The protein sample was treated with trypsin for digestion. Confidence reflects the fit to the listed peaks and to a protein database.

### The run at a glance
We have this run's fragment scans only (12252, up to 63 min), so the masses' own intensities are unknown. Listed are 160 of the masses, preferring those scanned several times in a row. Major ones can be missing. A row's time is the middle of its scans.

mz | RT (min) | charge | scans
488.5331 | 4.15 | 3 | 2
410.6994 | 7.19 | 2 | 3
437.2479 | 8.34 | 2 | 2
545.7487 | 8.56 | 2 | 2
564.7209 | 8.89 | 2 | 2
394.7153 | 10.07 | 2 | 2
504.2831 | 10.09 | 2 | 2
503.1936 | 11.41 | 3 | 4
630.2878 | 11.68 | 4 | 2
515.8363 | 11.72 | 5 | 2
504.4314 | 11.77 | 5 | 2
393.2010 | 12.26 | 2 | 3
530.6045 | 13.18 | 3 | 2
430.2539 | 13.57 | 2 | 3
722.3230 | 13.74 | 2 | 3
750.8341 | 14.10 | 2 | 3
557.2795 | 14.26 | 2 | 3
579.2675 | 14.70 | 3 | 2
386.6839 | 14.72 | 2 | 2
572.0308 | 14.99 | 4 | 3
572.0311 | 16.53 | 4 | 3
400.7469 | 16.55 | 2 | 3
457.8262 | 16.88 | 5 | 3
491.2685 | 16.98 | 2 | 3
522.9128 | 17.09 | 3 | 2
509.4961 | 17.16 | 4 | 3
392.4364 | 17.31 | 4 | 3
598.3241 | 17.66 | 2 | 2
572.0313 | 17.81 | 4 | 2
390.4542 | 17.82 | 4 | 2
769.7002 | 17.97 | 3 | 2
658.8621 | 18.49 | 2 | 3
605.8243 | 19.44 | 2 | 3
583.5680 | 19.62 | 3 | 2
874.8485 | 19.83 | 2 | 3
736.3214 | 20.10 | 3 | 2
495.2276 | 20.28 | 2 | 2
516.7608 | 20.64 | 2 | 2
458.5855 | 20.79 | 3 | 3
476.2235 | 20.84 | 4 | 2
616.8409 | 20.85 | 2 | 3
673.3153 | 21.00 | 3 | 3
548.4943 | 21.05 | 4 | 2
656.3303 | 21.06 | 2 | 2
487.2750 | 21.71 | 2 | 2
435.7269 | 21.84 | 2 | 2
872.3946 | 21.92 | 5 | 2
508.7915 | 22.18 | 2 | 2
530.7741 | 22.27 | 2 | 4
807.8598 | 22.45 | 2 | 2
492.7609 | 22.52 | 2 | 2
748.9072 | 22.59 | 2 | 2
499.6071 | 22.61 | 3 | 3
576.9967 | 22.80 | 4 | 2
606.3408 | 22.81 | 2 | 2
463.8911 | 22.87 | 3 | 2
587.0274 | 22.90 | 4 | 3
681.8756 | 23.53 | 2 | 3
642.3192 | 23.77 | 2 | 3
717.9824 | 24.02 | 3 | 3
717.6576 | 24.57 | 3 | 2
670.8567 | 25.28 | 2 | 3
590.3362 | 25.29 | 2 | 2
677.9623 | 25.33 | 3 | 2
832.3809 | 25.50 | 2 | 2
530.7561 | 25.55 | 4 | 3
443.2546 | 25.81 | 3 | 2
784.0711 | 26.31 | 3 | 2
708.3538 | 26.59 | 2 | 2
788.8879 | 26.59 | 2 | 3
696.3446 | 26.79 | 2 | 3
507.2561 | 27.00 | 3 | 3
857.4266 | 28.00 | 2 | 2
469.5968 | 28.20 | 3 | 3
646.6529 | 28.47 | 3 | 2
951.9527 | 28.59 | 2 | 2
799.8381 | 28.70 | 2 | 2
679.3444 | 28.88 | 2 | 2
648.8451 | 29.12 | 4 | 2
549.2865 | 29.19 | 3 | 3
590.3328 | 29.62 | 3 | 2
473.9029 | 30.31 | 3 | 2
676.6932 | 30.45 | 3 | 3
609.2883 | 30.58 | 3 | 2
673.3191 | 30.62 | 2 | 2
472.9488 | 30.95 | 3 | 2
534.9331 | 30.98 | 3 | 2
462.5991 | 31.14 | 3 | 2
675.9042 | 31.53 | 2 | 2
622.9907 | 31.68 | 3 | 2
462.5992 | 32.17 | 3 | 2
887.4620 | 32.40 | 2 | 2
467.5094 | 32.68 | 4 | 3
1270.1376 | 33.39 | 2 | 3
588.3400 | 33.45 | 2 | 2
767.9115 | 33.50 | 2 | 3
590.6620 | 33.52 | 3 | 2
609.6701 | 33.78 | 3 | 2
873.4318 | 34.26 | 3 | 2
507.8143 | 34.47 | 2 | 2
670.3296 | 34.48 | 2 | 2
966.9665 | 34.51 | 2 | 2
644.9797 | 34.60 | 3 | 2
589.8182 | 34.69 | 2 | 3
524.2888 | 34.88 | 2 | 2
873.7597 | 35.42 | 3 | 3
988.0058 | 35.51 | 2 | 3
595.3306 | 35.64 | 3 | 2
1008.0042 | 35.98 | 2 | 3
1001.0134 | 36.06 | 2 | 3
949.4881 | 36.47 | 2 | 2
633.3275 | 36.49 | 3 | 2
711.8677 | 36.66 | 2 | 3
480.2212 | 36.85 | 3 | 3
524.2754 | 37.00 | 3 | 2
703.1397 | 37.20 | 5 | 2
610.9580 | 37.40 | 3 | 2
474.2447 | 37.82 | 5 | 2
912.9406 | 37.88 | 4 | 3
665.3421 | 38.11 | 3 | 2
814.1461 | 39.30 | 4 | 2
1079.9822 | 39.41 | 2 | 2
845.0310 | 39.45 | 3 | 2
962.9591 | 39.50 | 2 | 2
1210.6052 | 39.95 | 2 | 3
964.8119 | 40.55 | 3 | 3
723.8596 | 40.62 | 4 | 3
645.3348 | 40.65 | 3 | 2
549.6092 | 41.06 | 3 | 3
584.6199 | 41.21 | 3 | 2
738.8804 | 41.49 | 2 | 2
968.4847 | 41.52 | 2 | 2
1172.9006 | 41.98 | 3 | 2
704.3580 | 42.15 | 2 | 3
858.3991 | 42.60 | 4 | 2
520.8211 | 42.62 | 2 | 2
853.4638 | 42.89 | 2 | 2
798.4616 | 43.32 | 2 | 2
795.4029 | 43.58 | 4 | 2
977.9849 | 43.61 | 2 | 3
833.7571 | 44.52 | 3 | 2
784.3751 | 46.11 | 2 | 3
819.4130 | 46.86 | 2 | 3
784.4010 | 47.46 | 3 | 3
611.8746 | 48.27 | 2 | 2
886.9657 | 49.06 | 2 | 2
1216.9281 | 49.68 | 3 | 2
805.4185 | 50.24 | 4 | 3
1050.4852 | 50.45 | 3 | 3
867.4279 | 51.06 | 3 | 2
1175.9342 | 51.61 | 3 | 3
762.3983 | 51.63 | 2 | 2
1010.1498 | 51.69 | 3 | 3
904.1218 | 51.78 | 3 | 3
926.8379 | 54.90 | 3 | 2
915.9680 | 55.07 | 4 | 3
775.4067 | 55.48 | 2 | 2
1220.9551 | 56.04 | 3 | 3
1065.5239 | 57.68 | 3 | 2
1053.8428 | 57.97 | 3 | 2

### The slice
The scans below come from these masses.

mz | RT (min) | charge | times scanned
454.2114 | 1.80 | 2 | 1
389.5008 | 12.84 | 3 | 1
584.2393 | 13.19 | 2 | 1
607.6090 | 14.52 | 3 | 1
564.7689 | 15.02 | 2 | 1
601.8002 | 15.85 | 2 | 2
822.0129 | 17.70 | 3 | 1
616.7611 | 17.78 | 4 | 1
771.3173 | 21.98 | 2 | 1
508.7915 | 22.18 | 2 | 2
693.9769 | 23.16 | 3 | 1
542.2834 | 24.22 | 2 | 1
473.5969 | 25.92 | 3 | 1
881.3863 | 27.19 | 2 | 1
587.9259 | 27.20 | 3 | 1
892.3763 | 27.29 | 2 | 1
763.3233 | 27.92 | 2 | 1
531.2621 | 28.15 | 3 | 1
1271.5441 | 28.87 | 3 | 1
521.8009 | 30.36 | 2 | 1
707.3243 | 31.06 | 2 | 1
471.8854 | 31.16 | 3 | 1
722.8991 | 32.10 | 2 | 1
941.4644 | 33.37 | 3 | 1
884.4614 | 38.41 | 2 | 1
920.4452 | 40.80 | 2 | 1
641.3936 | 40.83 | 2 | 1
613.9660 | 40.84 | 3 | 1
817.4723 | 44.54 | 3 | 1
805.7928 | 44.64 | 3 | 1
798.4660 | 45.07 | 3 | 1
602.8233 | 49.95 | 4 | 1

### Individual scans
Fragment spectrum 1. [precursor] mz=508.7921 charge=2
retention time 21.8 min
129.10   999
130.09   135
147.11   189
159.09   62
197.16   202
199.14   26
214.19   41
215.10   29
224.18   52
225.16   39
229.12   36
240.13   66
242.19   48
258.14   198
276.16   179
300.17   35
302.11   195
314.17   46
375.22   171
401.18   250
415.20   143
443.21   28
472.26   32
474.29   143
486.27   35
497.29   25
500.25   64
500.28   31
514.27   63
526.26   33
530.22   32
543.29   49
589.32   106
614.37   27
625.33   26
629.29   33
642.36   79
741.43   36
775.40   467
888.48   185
Call: KIWDVVEK
How sure: near certain, 99%
Matched peaks: y1-18 129.10 | y1-17 130.09 | y1 147.11 | Imm-W 159.09 | internal-VV 199.14 | a2 214.19 | internal-DV 215.10 | b2-18 224.18 | b2-17 225.16 | internal-VE 229.12 | b2 242.19 | y2-18 258.14 | y2 276.16 | internal-IW 300.17 | internal-WD 302.11 | internal-DVV 314.17 | y3 375.22 | internal-WDV 401.18 | internal-IWD 415.20 | internal-DVVE 443.21 | y4 474.29 | internal-WDVV 500.25 | p-17^2 500.28 | internal-IWDV 514.27 | b4-17 526.26 | b4 543.29 | y5 589.32 | a5 614.37 | b5-17 625.33 | b5 642.36 | b6 741.43 | y6 775.40 | y7 888.48

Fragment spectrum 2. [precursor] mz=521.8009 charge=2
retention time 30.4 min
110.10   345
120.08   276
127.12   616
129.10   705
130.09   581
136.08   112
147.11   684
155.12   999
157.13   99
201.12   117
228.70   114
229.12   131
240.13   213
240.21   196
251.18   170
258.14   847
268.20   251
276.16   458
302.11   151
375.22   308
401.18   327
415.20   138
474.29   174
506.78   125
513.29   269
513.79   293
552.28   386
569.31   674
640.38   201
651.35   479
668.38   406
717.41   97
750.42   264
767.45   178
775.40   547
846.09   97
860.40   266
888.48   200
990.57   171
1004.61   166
Compared with scan 1, this peptide measures about 26.02 Da heavier. Shared peaks include scan 1's y1, y2, y3, y4, y6 and y7. Moved by the same mass: scan 1's b2 to 268.20, b4 to 569.31, b5 to 668.38, b6 to 767.45.
Call: [+26.0157]-KIWDVVEK
How sure: very likely, 90%
Matched peaks: a1 127.12 | y1-18 129.10 | y1-17 130.09 | y1 147.11 | b1 155.12 | internal-VE-28 201.12 | internal-VE 229.12 | a2 240.21 | b2-17 251.18 | y2-18 258.14 | b2 268.20 | y2 276.16 | internal-WD 302.11 | y3 375.22 | internal-WDV 401.18 | internal-IWD 415.20 | y4 474.29 | p-17^2 513.29 | p-17^2 isotope 513.79 | b4-17 552.28 | b4 569.31 | a5 640.38 | b5-17 651.35 | b5 668.38 | b6-17 750.42 | b6 767.45 | y6 775.40 | y7 888.48

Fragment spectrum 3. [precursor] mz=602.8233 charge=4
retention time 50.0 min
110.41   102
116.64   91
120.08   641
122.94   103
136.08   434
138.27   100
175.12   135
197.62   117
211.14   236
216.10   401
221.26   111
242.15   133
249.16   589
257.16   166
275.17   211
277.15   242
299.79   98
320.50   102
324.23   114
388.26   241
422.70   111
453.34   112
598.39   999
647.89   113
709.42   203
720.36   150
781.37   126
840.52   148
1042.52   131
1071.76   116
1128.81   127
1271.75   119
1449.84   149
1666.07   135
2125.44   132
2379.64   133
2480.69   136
Call: YIVGATDFASQLSSQIEPLIQK
How sure: very likely, 90%
Matched peaks: Imm-F 120.08 | Imm-Y 136.08 | internal-PL 211.14 | internal-SQ 216.10 | internal-QL 242.15 | a2 249.16 | y2-18 257.16 | y2 275.17 | b2 277.15 | internal-PLI 324.23 | y3 388.26 | y5 598.39 | y6-18 709.42 | b7 720.36 | y7 840.52

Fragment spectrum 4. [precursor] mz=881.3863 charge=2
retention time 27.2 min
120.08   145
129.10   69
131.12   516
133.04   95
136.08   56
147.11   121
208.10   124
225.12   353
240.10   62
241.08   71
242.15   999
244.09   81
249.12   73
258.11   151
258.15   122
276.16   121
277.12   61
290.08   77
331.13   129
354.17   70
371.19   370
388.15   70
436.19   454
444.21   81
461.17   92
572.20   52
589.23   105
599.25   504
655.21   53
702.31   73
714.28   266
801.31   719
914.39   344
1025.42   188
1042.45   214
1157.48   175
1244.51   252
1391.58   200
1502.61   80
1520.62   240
Call: LQEFSDQLSDYC[+57.0215]EK
How sure: near certain, 99%
Matched peaks: Imm-F 120.08 | y1-18 129.10 | Imm-C(cam) 133.04 | Imm-Y 136.08 | y1 147.11 | b2-17 225.12 | internal-QE-18 240.10 | b2 242.15 | internal-DQ 244.09 | internal-EF-28 249.12 | internal-QE 258.11 | y2-18 258.15 | y2 276.16 | internal-EF 277.12 | internal-C[+57.0215]E 290.08 | internal-SDQ 331.13 | b3-17 354.17 | b3 371.19 | y3 436.19 | internal-SDQL 444.21 | y4 599.25 | b6-18 702.31 | y5 714.28 | y6 801.31 | y7 914.39 | y8-17 1025.42 | y8 1042.45 | y9 1157.48 | y10 1244.51 | y11 1391.58 | y12-18 1502.61 | y12 1520.62

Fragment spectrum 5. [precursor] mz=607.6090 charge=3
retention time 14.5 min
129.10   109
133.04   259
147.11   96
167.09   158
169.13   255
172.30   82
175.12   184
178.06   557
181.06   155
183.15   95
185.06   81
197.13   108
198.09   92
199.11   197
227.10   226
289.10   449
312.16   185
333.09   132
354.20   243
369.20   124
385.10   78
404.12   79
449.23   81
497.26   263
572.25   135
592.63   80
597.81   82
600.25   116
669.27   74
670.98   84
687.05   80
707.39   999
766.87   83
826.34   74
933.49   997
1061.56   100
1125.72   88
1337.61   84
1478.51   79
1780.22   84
Call: C[+57.0215]QPVDC[+57.0215]GAPEPIQHGR
How sure: near certain, 99%
Matched peaks: a1 133.04 | internal-PV-28 169.13 | y1 175.12 | internal-PV 197.13 | internal-PE-28 199.11 | internal-PE 227.10 | b2 289.10 | internal-PVD 312.16 | internal-DC[+57.0215]G 333.09 | y6^2 354.20 | y3 369.20 | internal-DC[+57.0215]GA 404.12 | y4 497.26 | a5 572.25 | b5 600.25 | y6 707.39 | y14^2 766.87 | y8 933.49 | y10 1061.56

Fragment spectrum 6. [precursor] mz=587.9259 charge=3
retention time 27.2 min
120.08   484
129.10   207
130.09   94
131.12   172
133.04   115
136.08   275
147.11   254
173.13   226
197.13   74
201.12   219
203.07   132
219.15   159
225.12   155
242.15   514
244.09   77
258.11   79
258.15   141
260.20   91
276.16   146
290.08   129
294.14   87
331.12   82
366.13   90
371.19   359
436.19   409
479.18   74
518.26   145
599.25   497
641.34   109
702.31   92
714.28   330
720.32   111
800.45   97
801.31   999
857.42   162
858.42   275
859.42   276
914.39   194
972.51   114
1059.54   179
The same neutral mass as scan 4, at another charge and at about the same time. Shared peaks include that scan's b3, y1, y2, y3, y4, y5, y6 and y7.
Call: LQEFSDQLSDYC[+57.0215]EK
How sure: near certain, 99%
Matched peaks: Imm-F 120.08 | y1-18 129.10 | y1-17 130.09 | Imm-C(cam) 133.04 | Imm-Y 136.08 | y1 147.11 | internal-LS-28 173.13 | internal-LS 201.12 | internal-SD 203.07 | b2-17 225.12 | b2 242.15 | internal-DQ 244.09 | internal-QE 258.11 | y2-18 258.15 | y2 276.16 | internal-C[+57.0215]E 290.08 | internal-SDQ 331.12 | internal-SDY 366.13 | b3 371.19 | y3 436.19 | internal-EFSD 479.18 | b4 518.26 | y4 599.25 | b6-18 702.31 | y5 714.28 | b6 720.32 | y6 801.31 | y7 914.39

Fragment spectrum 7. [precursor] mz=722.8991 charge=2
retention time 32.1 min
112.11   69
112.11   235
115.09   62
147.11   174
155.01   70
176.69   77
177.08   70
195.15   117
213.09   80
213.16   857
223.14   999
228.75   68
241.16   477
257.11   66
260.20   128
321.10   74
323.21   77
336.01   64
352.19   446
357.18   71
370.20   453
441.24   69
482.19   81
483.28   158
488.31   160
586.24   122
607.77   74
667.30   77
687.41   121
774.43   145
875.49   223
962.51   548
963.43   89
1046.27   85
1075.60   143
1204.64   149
Call: [+26.0157]-ITELSTSAQEVIK
How sure: very likely, 85%
Close rivals: anything else (long shot, 15%)
Matched peaks: a1 112.11 | y1 147.11 | a2 213.16 | b2-18 223.14 | b2 241.16 | y2 260.20 | b3-18 352.19 | internal-QEV 357.18 | b3 370.20 | b4 483.28 | y4 488.31 | y6 687.41 | y7 774.43 | y8 875.49 | y9 962.51 | y10 1075.60 | y11 1204.64

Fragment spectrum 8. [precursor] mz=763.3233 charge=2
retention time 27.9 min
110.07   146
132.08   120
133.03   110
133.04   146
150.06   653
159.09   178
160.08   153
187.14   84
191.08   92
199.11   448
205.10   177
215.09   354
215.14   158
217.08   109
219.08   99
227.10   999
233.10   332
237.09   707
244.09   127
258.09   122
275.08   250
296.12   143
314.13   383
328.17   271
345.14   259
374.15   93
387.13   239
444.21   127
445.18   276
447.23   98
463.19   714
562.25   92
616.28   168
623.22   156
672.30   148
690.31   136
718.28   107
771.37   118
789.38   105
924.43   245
Call: MTITDQVNC[+57.0215]PESM
How sure: near certain, 99%
Matched peaks: Imm-C(cam) 133.04 | y1 150.06 | internal-TI-28 187.14 | internal-PE-28 199.11 | a2 205.10 | b2-18 215.09 | internal-TI 215.14 | internal-TD 217.08 | y2-18 219.08 | internal-PE 227.10 | b2 233.10 | y2 237.09 | internal-DQ 244.09 | internal-C[+57.0215]P 258.09 | internal-NC[+57.0215] 275.08 | internal-PES-18 296.12 | internal-PES 314.13 | b3-18 328.17 | internal-TDQ 345.14 | internal-VNC[+57.0215] 374.15 | internal-C[+57.0215]PE 387.13 | internal-TDQV 444.21 | y4-18 445.18 | b4 447.23 | y4 463.19 | b5 562.25 | y5 623.22 | b6-18 672.30 | b6 690.31 | b7-18 771.37 | b7 789.38

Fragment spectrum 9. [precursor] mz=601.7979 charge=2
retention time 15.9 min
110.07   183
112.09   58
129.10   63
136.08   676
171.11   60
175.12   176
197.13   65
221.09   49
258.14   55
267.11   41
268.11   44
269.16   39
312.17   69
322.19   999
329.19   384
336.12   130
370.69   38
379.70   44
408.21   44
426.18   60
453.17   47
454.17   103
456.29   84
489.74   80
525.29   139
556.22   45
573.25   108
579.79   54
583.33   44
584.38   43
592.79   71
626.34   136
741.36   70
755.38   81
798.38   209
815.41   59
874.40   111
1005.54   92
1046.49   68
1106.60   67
Call: Q[-17.0265]LYGDTGRPGR
How sure: likely, 75%
Close rivals: anything else (long shot, 25%)
Matched peaks: Imm-R-17 112.09 | Imm-Y 136.08 | y1 175.12 | a2 197.13 | internal-YG 221.09 | y3-17 312.17 | y6^2 322.19 | y3 329.19 | internal-YGD 336.12 | y7-18^2 370.69 | y7^2 379.70 | y8^2 408.21 | y9^2 489.74 | y5-17 525.29 | p-18^2 592.79 | y6-17 626.34 | y7-17 741.36 | y8-17 798.38 | y8 815.41 | b8 874.40

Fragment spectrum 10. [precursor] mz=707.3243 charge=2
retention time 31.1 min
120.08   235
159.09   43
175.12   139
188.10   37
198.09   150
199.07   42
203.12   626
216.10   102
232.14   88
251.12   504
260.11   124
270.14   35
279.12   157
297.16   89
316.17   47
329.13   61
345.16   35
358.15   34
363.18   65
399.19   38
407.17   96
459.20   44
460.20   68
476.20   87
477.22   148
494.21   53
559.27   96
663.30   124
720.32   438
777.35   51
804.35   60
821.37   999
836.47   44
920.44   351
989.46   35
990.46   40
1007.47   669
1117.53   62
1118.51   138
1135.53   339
Call: FMQSVTGWNMGR
How sure: near certain, 99%
Matched peaks: Imm-F 120.08 | Imm-W 159.09 | y1 175.12 | internal-QS-28 188.10 | internal-QS-18 198.09 | internal-QS 216.10 | y2 232.14 | a2 251.12 | internal-MQ 260.11 | b2 279.12 | internal-TGW 345.16 | internal-GWN 358.15 | y3 363.18 | b3 407.17 | internal-TGWN 459.20 | y4-17 460.20 | b4-18 476.20 | y4 477.22 | b4 494.21 | y10-18^2 559.27 | y5 663.30 | y6 720.32 | y7-17 804.35 | y7 821.37 | y8 920.44 | y9-18 989.46 | y9-18 isotope 990.46 | y9 1007.47 | y10-18 1117.53 | y10-17 1118.51 | y10 1135.53

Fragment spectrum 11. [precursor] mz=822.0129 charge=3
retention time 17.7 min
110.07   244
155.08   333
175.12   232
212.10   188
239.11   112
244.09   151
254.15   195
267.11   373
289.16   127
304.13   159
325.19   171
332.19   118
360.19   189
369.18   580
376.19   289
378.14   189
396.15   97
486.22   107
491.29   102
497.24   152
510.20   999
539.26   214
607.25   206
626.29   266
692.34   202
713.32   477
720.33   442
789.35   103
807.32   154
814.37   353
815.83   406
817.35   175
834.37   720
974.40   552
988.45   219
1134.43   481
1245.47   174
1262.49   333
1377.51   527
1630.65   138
Call: HEENPINPGVDQC[+57.0215]C[+57.0215]TSSYSNR
How sure: near certain, 99%
Matched peaks: Imm-H 110.07 | internal-PG 155.08 | y1 175.12 | internal-NP 212.10 | a2 239.11 | internal-EN 244.09 | internal-PGV 254.15 | b2 267.11 | y2 289.16 | b5^2 304.13 | internal-NPI 325.19 | internal-PGVD 369.18 | y3 376.19 | b3-18 378.14 | b3 396.15 | b9-17^2 486.22 | internal-PGVDQ 497.24 | b4 510.20 | y4 539.26 | b5 607.25 | y5 626.29 | a6 692.34 | y6 713.32 | b6 720.33 | y14-17^2 807.32 | y7 814.37 | y14^2 815.83 | b7-17 817.35 | b7 834.37 | y8 974.40 | b9 988.45 | y9 1134.43 | y10-17 1245.47 | y10 1262.49 | y11 1377.51 | y14 1630.65

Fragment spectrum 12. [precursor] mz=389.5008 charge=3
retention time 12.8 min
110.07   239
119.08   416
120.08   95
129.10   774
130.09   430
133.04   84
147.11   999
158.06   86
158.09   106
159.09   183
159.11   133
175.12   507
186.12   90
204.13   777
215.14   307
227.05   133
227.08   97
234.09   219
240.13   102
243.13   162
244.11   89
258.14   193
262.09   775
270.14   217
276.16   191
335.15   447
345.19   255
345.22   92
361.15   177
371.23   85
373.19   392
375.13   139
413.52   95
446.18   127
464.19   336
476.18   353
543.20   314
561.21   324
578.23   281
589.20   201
Call: TC[+57.0215]VDINEC[+57.0215]R
How sure: near certain, 99%
Matched peaks: Imm-C(cam) 133.04 | y1-17 158.09 | y1 175.12 | a2 234.09 | b2 262.09 | y2 335.15 | b3 361.15 | internal-C[+57.0215]VD 375.13 | y3-18 446.18 | y3 464.19 | b4 476.18 | y4-17 561.21 | y4 578.23

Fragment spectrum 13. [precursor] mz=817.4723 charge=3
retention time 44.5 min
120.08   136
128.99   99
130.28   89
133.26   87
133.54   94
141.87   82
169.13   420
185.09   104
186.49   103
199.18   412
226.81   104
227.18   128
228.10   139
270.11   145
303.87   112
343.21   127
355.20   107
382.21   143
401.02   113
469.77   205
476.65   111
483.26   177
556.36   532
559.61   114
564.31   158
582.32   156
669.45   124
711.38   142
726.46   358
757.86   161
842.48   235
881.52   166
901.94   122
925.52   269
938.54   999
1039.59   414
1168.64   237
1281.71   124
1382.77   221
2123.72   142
Call: LLPVGQTVFITIETPDGIPVK[+57.0215]R
How sure: toss-up, 40%
Close rivals: anything else (toss-up, 60%)
Matched peaks: Imm-F 120.08 | a2 199.18 | b2 227.18 | internal-PDG 270.11 | y2-17 343.21 | internal-PVGQ 382.21 | y8^2 469.77 | internal-PVGQT 483.26 | y4 556.36 | internal-PVGQTV 582.32 | y5 669.45 | y6 726.46 | y8 938.54 | y9 1039.59 | y10 1168.64 | y11 1281.71 | y12 1382.77

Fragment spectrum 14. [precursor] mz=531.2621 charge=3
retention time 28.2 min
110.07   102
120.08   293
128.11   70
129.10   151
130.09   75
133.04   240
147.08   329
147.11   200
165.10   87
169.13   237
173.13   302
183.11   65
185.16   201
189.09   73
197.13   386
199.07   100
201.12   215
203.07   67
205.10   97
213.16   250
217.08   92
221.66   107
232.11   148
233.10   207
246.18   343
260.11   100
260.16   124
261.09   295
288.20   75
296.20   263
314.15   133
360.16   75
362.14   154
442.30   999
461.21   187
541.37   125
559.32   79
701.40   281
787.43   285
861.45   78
Call: VTM[+15.9949]EVDAEC[+57.0215]VPVVK
How sure: near certain, 99%
Matched peaks: y1-18 129.10 | y1-17 130.09 | Imm-C(cam) 133.04 | y1 147.11 | y3^2 173.13 | b2-18 183.11 | b2 201.12 | y4^2 221.66 | y2 246.18 | internal-VPV 296.20 | y4 442.30 | y5 541.37 | y6 701.40

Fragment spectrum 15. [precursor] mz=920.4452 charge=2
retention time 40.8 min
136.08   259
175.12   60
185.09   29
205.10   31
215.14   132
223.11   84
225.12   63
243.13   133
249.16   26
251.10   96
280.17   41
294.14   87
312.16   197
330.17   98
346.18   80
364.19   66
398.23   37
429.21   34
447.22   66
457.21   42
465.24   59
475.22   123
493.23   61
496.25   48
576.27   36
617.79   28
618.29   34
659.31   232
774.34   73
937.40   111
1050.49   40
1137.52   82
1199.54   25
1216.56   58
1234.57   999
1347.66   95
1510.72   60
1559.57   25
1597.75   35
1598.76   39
Call: ELSYLPSLYDYSAYR
How sure: near certain, 99%
Matched peaks: Imm-Y 136.08 | y1 175.12 | internal-PS 185.09 | a2 215.14 | internal-SY-28 223.11 | b2-18 225.12 | b2 243.13 | internal-SY 251.10 | b3-18 312.16 | b3 330.17 | internal-LSY-18 346.18 | internal-LSY 364.19 | a4 465.24 | b4-18 475.22 | b4 493.23 | y4 496.25 | internal-PSLYD 576.27 | y10^2 617.79 | y10^2 isotope 618.29 | y5 659.31 | y6 774.34 | y7 937.40 | y8 1050.49 | y9 1137.52 | y10-18 1216.56 | y10 1234.57 | y11 1347.66 | y12 1510.72 | y13 1597.75 | y13 isotope 1598.76

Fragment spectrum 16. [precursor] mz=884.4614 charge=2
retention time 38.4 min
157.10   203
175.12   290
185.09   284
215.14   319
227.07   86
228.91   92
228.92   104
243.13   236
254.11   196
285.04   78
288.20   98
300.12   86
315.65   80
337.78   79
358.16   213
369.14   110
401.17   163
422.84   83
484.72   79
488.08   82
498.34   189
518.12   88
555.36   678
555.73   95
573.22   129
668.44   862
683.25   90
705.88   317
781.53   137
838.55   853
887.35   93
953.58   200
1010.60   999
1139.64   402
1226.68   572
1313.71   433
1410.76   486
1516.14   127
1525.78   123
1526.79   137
Call: LEDPSSEGDGILGPIIR
How sure: near certain, 99%
Matched peaks: internal-PS-28 157.10 | y1 175.12 | internal-PS 185.09 | a2 215.14 | b2 243.13 | y2 288.20 | internal-DPS 300.12 | b3 358.16 | internal-PSSE 401.17 | y4 498.34 | y5 555.36 | internal-PSSEGD 573.22 | y6 668.44 | y14^2 705.88 | y7 781.53 | y8 838.55 | y9 953.58 | y10 1010.60 | y11 1139.64 | y12 1226.68 | y13 1313.71 | y14 1410.76 | y15 1525.78 | y15 isotope 1526.79

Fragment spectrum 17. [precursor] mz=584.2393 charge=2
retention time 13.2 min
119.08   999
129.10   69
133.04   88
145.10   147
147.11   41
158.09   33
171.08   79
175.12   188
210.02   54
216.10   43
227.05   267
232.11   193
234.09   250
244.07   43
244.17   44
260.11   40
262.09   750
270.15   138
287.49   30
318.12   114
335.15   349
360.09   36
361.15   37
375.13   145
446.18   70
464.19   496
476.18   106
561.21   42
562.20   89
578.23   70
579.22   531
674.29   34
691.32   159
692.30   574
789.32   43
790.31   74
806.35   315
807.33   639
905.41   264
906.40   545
Relative to scan 12, this peptide measures about 0.98 Da heavier. The peaks in common include scan 12's b2, b3, b4, y1, y2 and y3. Moved by the same mass: scan 12's y4 to 579.22.
Call: TC[+57.0215]VDIN[+0.9840]EC[+57.0215]R
How sure: near certain, 99%
Matched peaks: Imm-C(cam) 133.04 | y1-17 158.09 | y1 175.12 | internal-C[+57.0215]V-28 232.11 | a2 234.09 | b2-18 244.07 | internal-C[+57.0215]V 260.11 | b2 262.09 | y2-17 318.12 | y2 335.15 | b3 361.15 | internal-C[+57.0215]VD 375.13 | y3-18 446.18 | y3 464.19 | b4 476.18 | y4-18 561.21 | y4-17 562.20 | y4 579.22 | y5-18 674.29 | y5 692.30 | y6-18 789.32 | y6-17 790.31 | y6 807.33 | y7 906.40

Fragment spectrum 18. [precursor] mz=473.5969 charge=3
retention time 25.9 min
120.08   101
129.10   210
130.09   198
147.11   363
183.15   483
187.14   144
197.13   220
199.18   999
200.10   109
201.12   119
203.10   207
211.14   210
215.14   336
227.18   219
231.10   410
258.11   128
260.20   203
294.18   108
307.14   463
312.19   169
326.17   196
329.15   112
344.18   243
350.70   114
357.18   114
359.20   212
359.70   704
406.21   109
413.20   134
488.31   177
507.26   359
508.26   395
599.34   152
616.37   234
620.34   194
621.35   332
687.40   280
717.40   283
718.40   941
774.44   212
Relative to scan 7, the neutral mass is about 26.01 Da lighter. The peaks in common include that scan's y1, y2, y4, y6 and y7. Shifted by that mass: that scan's b2 to 215.14, b3 to 344.18.
Call: ITELSTSAQEVIK
How sure: near certain, 99%
Matched peaks: y1-18 129.10 | y1-17 130.09 | y1 147.11 | a2 187.14 | b2-18 197.13 | b2 215.14 | y2 260.20 | b3-18 326.17 | internal-AQE 329.15 | b3 344.18 | internal-QEV 357.18 | y10^3 359.20 | y4 488.31 | y5-17 599.34 | y5 616.37 | y6 687.40 | y7 774.44
Likely interfering peptide: ILPLTVC[+57.0215]K (2+, m/z 472.29): b2 227.18 | y2 307.14 | y3 406.21 | y4 507.26 | y5 620.34 | y6 717.40

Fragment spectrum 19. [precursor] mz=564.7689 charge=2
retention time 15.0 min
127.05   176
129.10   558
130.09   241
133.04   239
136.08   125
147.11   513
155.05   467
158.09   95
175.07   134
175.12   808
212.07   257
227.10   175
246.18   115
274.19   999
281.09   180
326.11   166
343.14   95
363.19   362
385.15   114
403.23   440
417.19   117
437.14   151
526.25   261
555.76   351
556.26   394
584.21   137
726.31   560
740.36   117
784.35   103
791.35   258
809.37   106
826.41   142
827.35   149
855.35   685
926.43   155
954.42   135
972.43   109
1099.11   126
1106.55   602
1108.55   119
Call: KMELSDEVR and a sodium ion in place of a proton (+21.982 Da), position not fixed by the fragments
How sure: very likely, 90%
Matched peaks: y1-17 158.09 | y1 175.12 | y2 274.19 | y3 403.23 | p-18^2 555.76 | p-17^2 556.26 | b6 726.31 | y6 740.36 | a7 827.35 | b7 855.35 | a8 926.43 | b8 954.42

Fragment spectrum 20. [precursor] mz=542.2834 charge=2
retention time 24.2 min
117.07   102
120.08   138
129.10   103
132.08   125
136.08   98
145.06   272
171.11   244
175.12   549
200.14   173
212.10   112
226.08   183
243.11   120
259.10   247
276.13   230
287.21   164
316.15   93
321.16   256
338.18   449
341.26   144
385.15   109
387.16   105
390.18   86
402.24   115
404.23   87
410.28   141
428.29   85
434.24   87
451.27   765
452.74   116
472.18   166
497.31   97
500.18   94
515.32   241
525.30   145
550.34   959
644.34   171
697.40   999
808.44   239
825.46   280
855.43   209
Call: SGNQFVLYR
How sure: near certain, 99%
Matched peaks: a2 117.07 | Imm-F 120.08 | Imm-Y 136.08 | b2 145.06 | y1 175.12 | internal-NQ 243.11 | b3 259.10 | y2-17 321.16 | y2 338.18 | b4 387.16 | internal-NQF 390.18 | y3-17 434.24 | y3 451.27 | y4 550.34 | y5 697.40 | y6-17 808.44 | y6 825.46

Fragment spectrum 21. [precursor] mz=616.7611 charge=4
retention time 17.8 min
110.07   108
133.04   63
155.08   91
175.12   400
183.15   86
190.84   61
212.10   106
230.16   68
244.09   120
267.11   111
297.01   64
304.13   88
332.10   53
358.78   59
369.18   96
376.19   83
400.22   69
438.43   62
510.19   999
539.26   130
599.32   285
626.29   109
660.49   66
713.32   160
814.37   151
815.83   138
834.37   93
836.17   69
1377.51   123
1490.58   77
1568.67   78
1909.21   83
Same neutral mass as scan 11, at another charge and at about the same time. The peaks in common include scan 11's y1, y3, y4, y5, y6, y7, y11 and y14^2.
Call: HEENPINPGVDQC[+57.0215]C[+57.0215]TSSYSNR
How sure: near certain, 99%
Matched peaks: Imm-H 110.07 | Imm-C(cam) 133.04 | internal-PG 155.08 | y1 175.12 | internal-NP 212.10 | internal-EN 244.09 | b2 267.11 | b5^2 304.13 | internal-PGVD 369.18 | y3 376.19 | b4 510.19 | y4 539.26 | y5 626.29 | y6 713.32 | y7 814.37 | y14^2 815.83 | b7 834.37 | y11 1377.51

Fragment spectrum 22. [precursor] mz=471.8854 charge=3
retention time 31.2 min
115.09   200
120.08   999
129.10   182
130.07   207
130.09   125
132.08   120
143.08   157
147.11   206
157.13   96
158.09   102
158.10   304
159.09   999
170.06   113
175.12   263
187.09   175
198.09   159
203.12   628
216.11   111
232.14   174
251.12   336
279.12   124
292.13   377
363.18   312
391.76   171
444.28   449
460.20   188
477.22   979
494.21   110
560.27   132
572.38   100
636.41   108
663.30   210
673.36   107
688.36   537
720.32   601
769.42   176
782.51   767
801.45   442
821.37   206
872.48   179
Same neutral mass as scan 10, at another charge and at about the same time. Shared peaks include that scan's b4, y1, y2, y3, y4, y5, y6 and y7.
Call: FMQSVTGWNMGR
How sure: near certain, 99%
Matched peaks: Imm-F 120.08 | y1-17 158.09 | Imm-W 159.09 | y1 175.12 | y2 232.14 | a2 251.12 | b2 279.12 | y3 363.18 | y4-17 460.20 | y4 477.22 | b4 494.21 | y5 663.30 | y6 720.32 | y7 821.37

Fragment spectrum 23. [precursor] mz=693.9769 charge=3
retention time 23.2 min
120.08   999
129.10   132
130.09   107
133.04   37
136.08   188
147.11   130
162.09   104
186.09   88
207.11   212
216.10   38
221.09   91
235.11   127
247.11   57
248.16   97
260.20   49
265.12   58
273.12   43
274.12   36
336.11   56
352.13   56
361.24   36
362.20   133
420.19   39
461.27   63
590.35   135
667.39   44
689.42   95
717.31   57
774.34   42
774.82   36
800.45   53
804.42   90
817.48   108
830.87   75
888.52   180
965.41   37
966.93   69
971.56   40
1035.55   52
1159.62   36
Call: FSGQLNNEGC[+57.0215]FSQQVNTK with a sodium ion in place of a proton (+21.982 Da); the site is not settled
How sure: very likely, 90%
Matched peaks: Imm-F 120.08 | y1-18 129.10 | y1-17 130.09 | Imm-C(cam) 133.04 | y1 147.11 | internal-GQ 186.09 | a2 207.11 | internal-SQ 216.10 | b2 235.11 | y2 248.16 | internal-SGQ 273.12 | b3-18 274.12 | y3 362.20 | b4 420.19 | y4 461.27 | y12^2 717.31 | y13^2 774.34 | y7 804.42 | y14^2 830.87 | y17^2 966.93

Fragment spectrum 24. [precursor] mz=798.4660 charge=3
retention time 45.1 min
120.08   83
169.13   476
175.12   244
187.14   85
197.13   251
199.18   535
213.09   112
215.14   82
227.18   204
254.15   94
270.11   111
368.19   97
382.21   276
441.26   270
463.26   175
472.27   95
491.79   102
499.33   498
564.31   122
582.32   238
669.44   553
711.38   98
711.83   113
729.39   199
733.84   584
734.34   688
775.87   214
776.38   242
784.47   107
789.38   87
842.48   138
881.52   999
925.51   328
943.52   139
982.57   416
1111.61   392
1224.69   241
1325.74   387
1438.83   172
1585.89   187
Call: LLPVGQTVFITIETPDGIPVKR
How sure: near certain, 99%
Matched peaks: Imm-F 120.08 | internal-PV-28 169.13 | y1 175.12 | internal-IT-28 187.14 | internal-PV 197.13 | a2 199.18 | internal-PD 213.09 | internal-IT 215.14 | b2 227.18 | internal-PVG 254.15 | internal-PDG 270.11 | internal-PVGQ 382.21 | y8^2 441.26 | y9^2 491.79 | y4 499.33 | internal-PVGQTV 582.32 | y6 669.44 | y7 784.47 | y8 881.52 | y9 982.57 | y10 1111.61 | y11 1224.69 | y12 1325.74 | y13 1438.83 | y14 1585.89

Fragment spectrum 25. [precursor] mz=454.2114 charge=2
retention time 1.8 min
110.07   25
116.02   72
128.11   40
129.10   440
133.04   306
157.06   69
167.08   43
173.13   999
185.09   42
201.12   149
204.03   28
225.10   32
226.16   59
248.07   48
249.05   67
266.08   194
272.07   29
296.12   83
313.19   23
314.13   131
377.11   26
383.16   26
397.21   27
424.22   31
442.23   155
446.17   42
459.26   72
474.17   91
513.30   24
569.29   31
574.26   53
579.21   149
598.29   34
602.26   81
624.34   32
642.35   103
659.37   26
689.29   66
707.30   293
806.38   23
Call: TVKPSEC[+57.0215]S
How sure: near certain, 99%
Matched peaks: Imm-C(cam) 133.04 | internal-PS-18 167.08 | a2 173.13 | internal-PS 185.09 | b2 201.12 | internal-KP 226.16 | y2-18 248.07 | y2 266.08 | internal-PSE-18 296.12 | internal-KPS 313.19 | internal-PSE 314.13 | y3-18 377.11 | internal-KPSE 442.23 | internal-PSEC[+57.0215] 474.17 | b5 513.30 | y5 579.21 | b6-18 624.34 | b6 642.35 | y6-18 689.29 | y6 707.30 | y7 806.38

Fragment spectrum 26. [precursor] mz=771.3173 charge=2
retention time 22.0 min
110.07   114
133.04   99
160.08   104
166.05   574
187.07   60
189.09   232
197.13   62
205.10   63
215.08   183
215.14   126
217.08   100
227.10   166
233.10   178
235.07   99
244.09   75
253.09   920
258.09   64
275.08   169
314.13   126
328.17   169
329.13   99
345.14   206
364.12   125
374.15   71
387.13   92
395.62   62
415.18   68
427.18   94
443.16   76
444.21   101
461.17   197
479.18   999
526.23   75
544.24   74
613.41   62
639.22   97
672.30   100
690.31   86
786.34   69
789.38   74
Relative to scan 8, this peptide measures about 15.99 Da heavier. Recurring here: scan 8's b2, b6 and b7. Moved by the same mass: scan 8's y2 to 253.09, y4 to 479.18, y5 to 639.22.
Call: MTITDQVNC[+57.0215]PESM[+15.9949]
How sure: near certain, 99%
Matched peaks: Imm-C(cam) 133.04 | y1 166.05 | y2-64 189.09 | internal-TI-18 197.13 | a2 205.10 | b2-18 215.08 | internal-TI 215.14 | internal-TD 217.08 | internal-PE 227.10 | b2 233.10 | y2-18 235.07 | internal-DQ 244.09 | y2 253.09 | internal-C[+57.0215]P 258.09 | internal-NC[+57.0215] 275.08 | internal-PES 314.13 | b3-18 328.17 | internal-TDQ 345.14 | y3-18 364.12 | internal-VNC[+57.0215] 374.15 | internal-C[+57.0215]PE 387.13 | y4-64 415.18 | internal-TDQV 444.21 | y4-18 461.17 | y4 479.18 | b5-18 544.24 | y5 639.22 | b6-18 672.30 | b6 690.31 | b7 789.38

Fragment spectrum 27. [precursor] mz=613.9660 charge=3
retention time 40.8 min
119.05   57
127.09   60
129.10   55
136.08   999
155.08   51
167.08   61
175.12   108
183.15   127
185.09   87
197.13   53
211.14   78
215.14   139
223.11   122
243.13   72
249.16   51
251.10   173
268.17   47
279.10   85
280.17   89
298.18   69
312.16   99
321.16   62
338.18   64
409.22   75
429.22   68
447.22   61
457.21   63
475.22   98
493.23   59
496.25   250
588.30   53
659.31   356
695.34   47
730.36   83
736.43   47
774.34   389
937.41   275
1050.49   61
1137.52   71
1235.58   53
Same neutral mass as scan 15, in a different charge state and at about the same time. Shared peaks include that scan's b4, y1, y4, y5, y6, y7, y8 and y9.
Call: ELSYLPSLYDYSAYR
How sure: near certain, 99%
Matched peaks: Imm-Y 136.08 | internal-PS-18 167.08 | y1 175.12 | internal-LP-28 183.15 | internal-PS 185.09 | internal-LP 211.14 | a2 215.14 | internal-SY-28 223.11 | b2 243.13 | internal-SY 251.10 | internal-YD 279.10 | internal-LPS-18 280.17 | internal-LPS 298.18 | b3-18 312.16 | y2-17 321.16 | y2 338.18 | y3 409.22 | b4-18 475.22 | b4 493.23 | y4 496.25 | b5-18 588.30 | y5 659.31 | y6 774.34 | y7 937.41 | y8 1050.49 | y9 1137.52

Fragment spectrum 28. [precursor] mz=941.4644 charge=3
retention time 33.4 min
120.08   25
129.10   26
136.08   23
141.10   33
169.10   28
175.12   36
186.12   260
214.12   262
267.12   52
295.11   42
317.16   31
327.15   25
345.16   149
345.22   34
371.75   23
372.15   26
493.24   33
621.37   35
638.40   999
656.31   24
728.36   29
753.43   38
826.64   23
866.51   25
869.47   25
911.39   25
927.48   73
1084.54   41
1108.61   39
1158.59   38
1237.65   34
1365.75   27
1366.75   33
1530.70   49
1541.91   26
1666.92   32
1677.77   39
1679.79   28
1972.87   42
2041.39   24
Call: NVMYFGGNSDASTIKENQIDPPVVAR
How sure: near certain, 99%
Matched peaks: Imm-F 120.08 | Imm-Y 136.08 | y1 175.12 | a2 186.12 | b2 214.12 | internal-MY-28 267.12 | internal-MY 295.11 | a3 317.16 | b3-18 327.15 | b3 345.16 | y3 345.22 | internal-ENQ 372.15 | y6-17 621.37 | y6 638.40 | y7 753.43 | y8 866.51 | y16^2 869.47 | y21^2 1084.54 | y10 1108.61 | y11 1237.65 | y12 1365.75 | y12 isotope 1366.75 | y15 1666.92

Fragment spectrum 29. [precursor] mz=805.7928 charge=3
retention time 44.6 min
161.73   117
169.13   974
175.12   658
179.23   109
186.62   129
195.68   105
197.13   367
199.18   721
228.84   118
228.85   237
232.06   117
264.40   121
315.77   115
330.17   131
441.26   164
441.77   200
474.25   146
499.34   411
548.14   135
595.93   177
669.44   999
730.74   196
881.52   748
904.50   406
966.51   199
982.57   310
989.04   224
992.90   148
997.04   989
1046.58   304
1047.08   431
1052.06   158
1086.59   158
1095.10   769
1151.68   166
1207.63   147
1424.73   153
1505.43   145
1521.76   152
Call: LLPVGQTVFITIETPDGIPVKR with a sodium ion in place of a proton (+21.982 Da); the site is not settled
How sure: toss-up, 40%
Close rivals: anything else (toss-up, 60%)
Matched peaks: internal-PV-28 169.13 | y1 175.12 | internal-PV 197.13 | a2 199.18 | y8^2 441.26 | y4 499.34 | y6 669.44 | y8 881.52 | y16^2 904.50 | y9 982.57 | y18^2 997.04 | y19^2 1046.58 | y19^2 isotope 1047.08 | y20-17^2 1086.59 | y20^2 1095.10 | b11-18 1151.68

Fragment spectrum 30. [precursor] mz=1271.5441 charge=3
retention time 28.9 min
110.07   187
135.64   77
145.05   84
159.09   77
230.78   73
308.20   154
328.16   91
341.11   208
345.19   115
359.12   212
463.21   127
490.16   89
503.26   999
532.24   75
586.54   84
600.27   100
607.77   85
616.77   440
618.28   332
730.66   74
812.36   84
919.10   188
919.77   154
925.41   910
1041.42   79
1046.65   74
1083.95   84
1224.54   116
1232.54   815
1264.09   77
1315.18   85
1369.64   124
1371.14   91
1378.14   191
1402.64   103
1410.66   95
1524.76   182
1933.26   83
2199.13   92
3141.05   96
Call: no confident match

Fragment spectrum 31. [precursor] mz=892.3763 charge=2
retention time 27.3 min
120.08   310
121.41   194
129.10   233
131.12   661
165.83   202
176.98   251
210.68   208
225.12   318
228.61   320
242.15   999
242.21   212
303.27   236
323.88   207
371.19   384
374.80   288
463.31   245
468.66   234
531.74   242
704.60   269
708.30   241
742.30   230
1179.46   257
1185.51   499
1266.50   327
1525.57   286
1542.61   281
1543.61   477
Call: LQEFSDQLSDYC[+57.0215]EK + a sodium ion in place of a proton (+21.982 Da) (site open)
How sure: toss-up, 40%
Close rivals: anything else (toss-up, 60%)
Matched peaks: Imm-F 120.08 | y1-18 129.10 | b2-17 225.12 | b2 242.15 | b3 371.19 | b6 742.30 | y9 1179.46 | b10 1185.51 | y10 1266.50 | y12-17 1525.57 | y12 1542.61 | y12 isotope 1543.61

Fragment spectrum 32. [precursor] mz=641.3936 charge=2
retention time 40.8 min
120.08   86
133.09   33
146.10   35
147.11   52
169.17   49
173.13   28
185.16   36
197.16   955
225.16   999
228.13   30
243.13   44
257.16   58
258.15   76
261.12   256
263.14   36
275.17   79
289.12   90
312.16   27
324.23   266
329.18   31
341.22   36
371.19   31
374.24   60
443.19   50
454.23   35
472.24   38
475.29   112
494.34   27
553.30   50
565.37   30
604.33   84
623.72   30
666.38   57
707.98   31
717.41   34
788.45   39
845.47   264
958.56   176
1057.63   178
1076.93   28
Call: [+26.0157]-VVVIGALETVQK
How sure: very likely, 85%
Close rivals: anything else (long shot, 15%)
Matched peaks: y1 147.11 | a2 197.16 | b2 225.16 | internal-VQ 228.13 | internal-LE 243.13 | y2-18 257.16 | y2-17 258.15 | y2 275.17 | b3 324.23 | internal-TVQ 329.18 | internal-VIGA 341.22 | internal-GALE 371.19 | y3 374.24 | y4 475.29 | b5 494.34 | b6 565.37 | y5 604.33 | y6 717.41 | y7 788.45 | y8 845.47 | y9 958.56 | y10 1057.63

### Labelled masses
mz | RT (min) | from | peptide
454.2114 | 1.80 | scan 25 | TVKPSEC[+57.0215]S
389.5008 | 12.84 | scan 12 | TC[+57.0215]VDINEC[+57.0215]R
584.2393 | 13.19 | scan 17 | TC[+57.0215]VDIN[+0.9840]EC[+57.0215]R
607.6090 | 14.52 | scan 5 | C[+57.0215]QPVDC[+57.0215]GAPEPIQHGR
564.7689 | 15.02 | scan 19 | KMELSDEVR, carrying a sodium ion in place of a proton (+21.982 Da) at an undetermined site
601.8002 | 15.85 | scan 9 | Q[-17.0265]LYGDTGRPGR (uncertain)
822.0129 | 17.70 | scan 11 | HEENPINPGVDQC[+57.0215]C[+57.0215]TSSYSNR
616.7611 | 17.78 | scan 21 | HEENPINPGVDQC[+57.0215]C[+57.0215]TSSYSNR
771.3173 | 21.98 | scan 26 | MTITDQVNC[+57.0215]PESM[+15.9949]
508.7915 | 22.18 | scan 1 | KIWDVVEK
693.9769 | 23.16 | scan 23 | FSGQLNNEGC[+57.0215]FSQQVNTK with a sodium ion in place of a proton (+21.982 Da) (unlocalised)
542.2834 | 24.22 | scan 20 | SGNQFVLYR
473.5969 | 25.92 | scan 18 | ITELSTSAQEVIK
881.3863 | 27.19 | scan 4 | LQEFSDQLSDYC[+57.0215]EK
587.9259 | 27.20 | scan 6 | LQEFSDQLSDYC[+57.0215]EK
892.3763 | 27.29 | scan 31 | LQEFSDQLSDYC[+57.0215]EK plus a sodium ion in place of a proton (+21.982 Da), site not determined (only a guess)
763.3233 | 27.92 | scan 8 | MTITDQVNC[+57.0215]PESM
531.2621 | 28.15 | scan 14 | VTM[+15.9949]EVDAEC[+57.0215]VPVVK
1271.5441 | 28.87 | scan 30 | unassigned
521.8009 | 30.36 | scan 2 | [+26.0157]-KIWDVVEK
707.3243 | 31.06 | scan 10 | FMQSVTGWNMGR
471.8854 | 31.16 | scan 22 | FMQSVTGWNMGR
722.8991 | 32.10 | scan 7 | [+26.0157]-ITELSTSAQEVIK
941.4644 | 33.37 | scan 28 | NVMYFGGNSDASTIKENQIDPPVVAR
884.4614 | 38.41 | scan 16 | LEDPSSEGDGILGPIIR
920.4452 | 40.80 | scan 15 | ELSYLPSLYDYSAYR
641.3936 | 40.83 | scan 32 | [+26.0157]-VVVIGALETVQK
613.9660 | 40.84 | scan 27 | ELSYLPSLYDYSAYR
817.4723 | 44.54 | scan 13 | LLPVGQTVFITIETPDGIPVK[+57.0215]R (only a guess)
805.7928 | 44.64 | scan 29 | LLPVGQTVFITIETPDGIPVKR with a sodium ion in place of a proton (+21.982 Da) (unlocalised) (only a guess)
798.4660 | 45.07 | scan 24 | LLPVGQTVFITIETPDGIPVKR
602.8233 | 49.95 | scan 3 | YIVGATDFASQLSSQIEPLIQK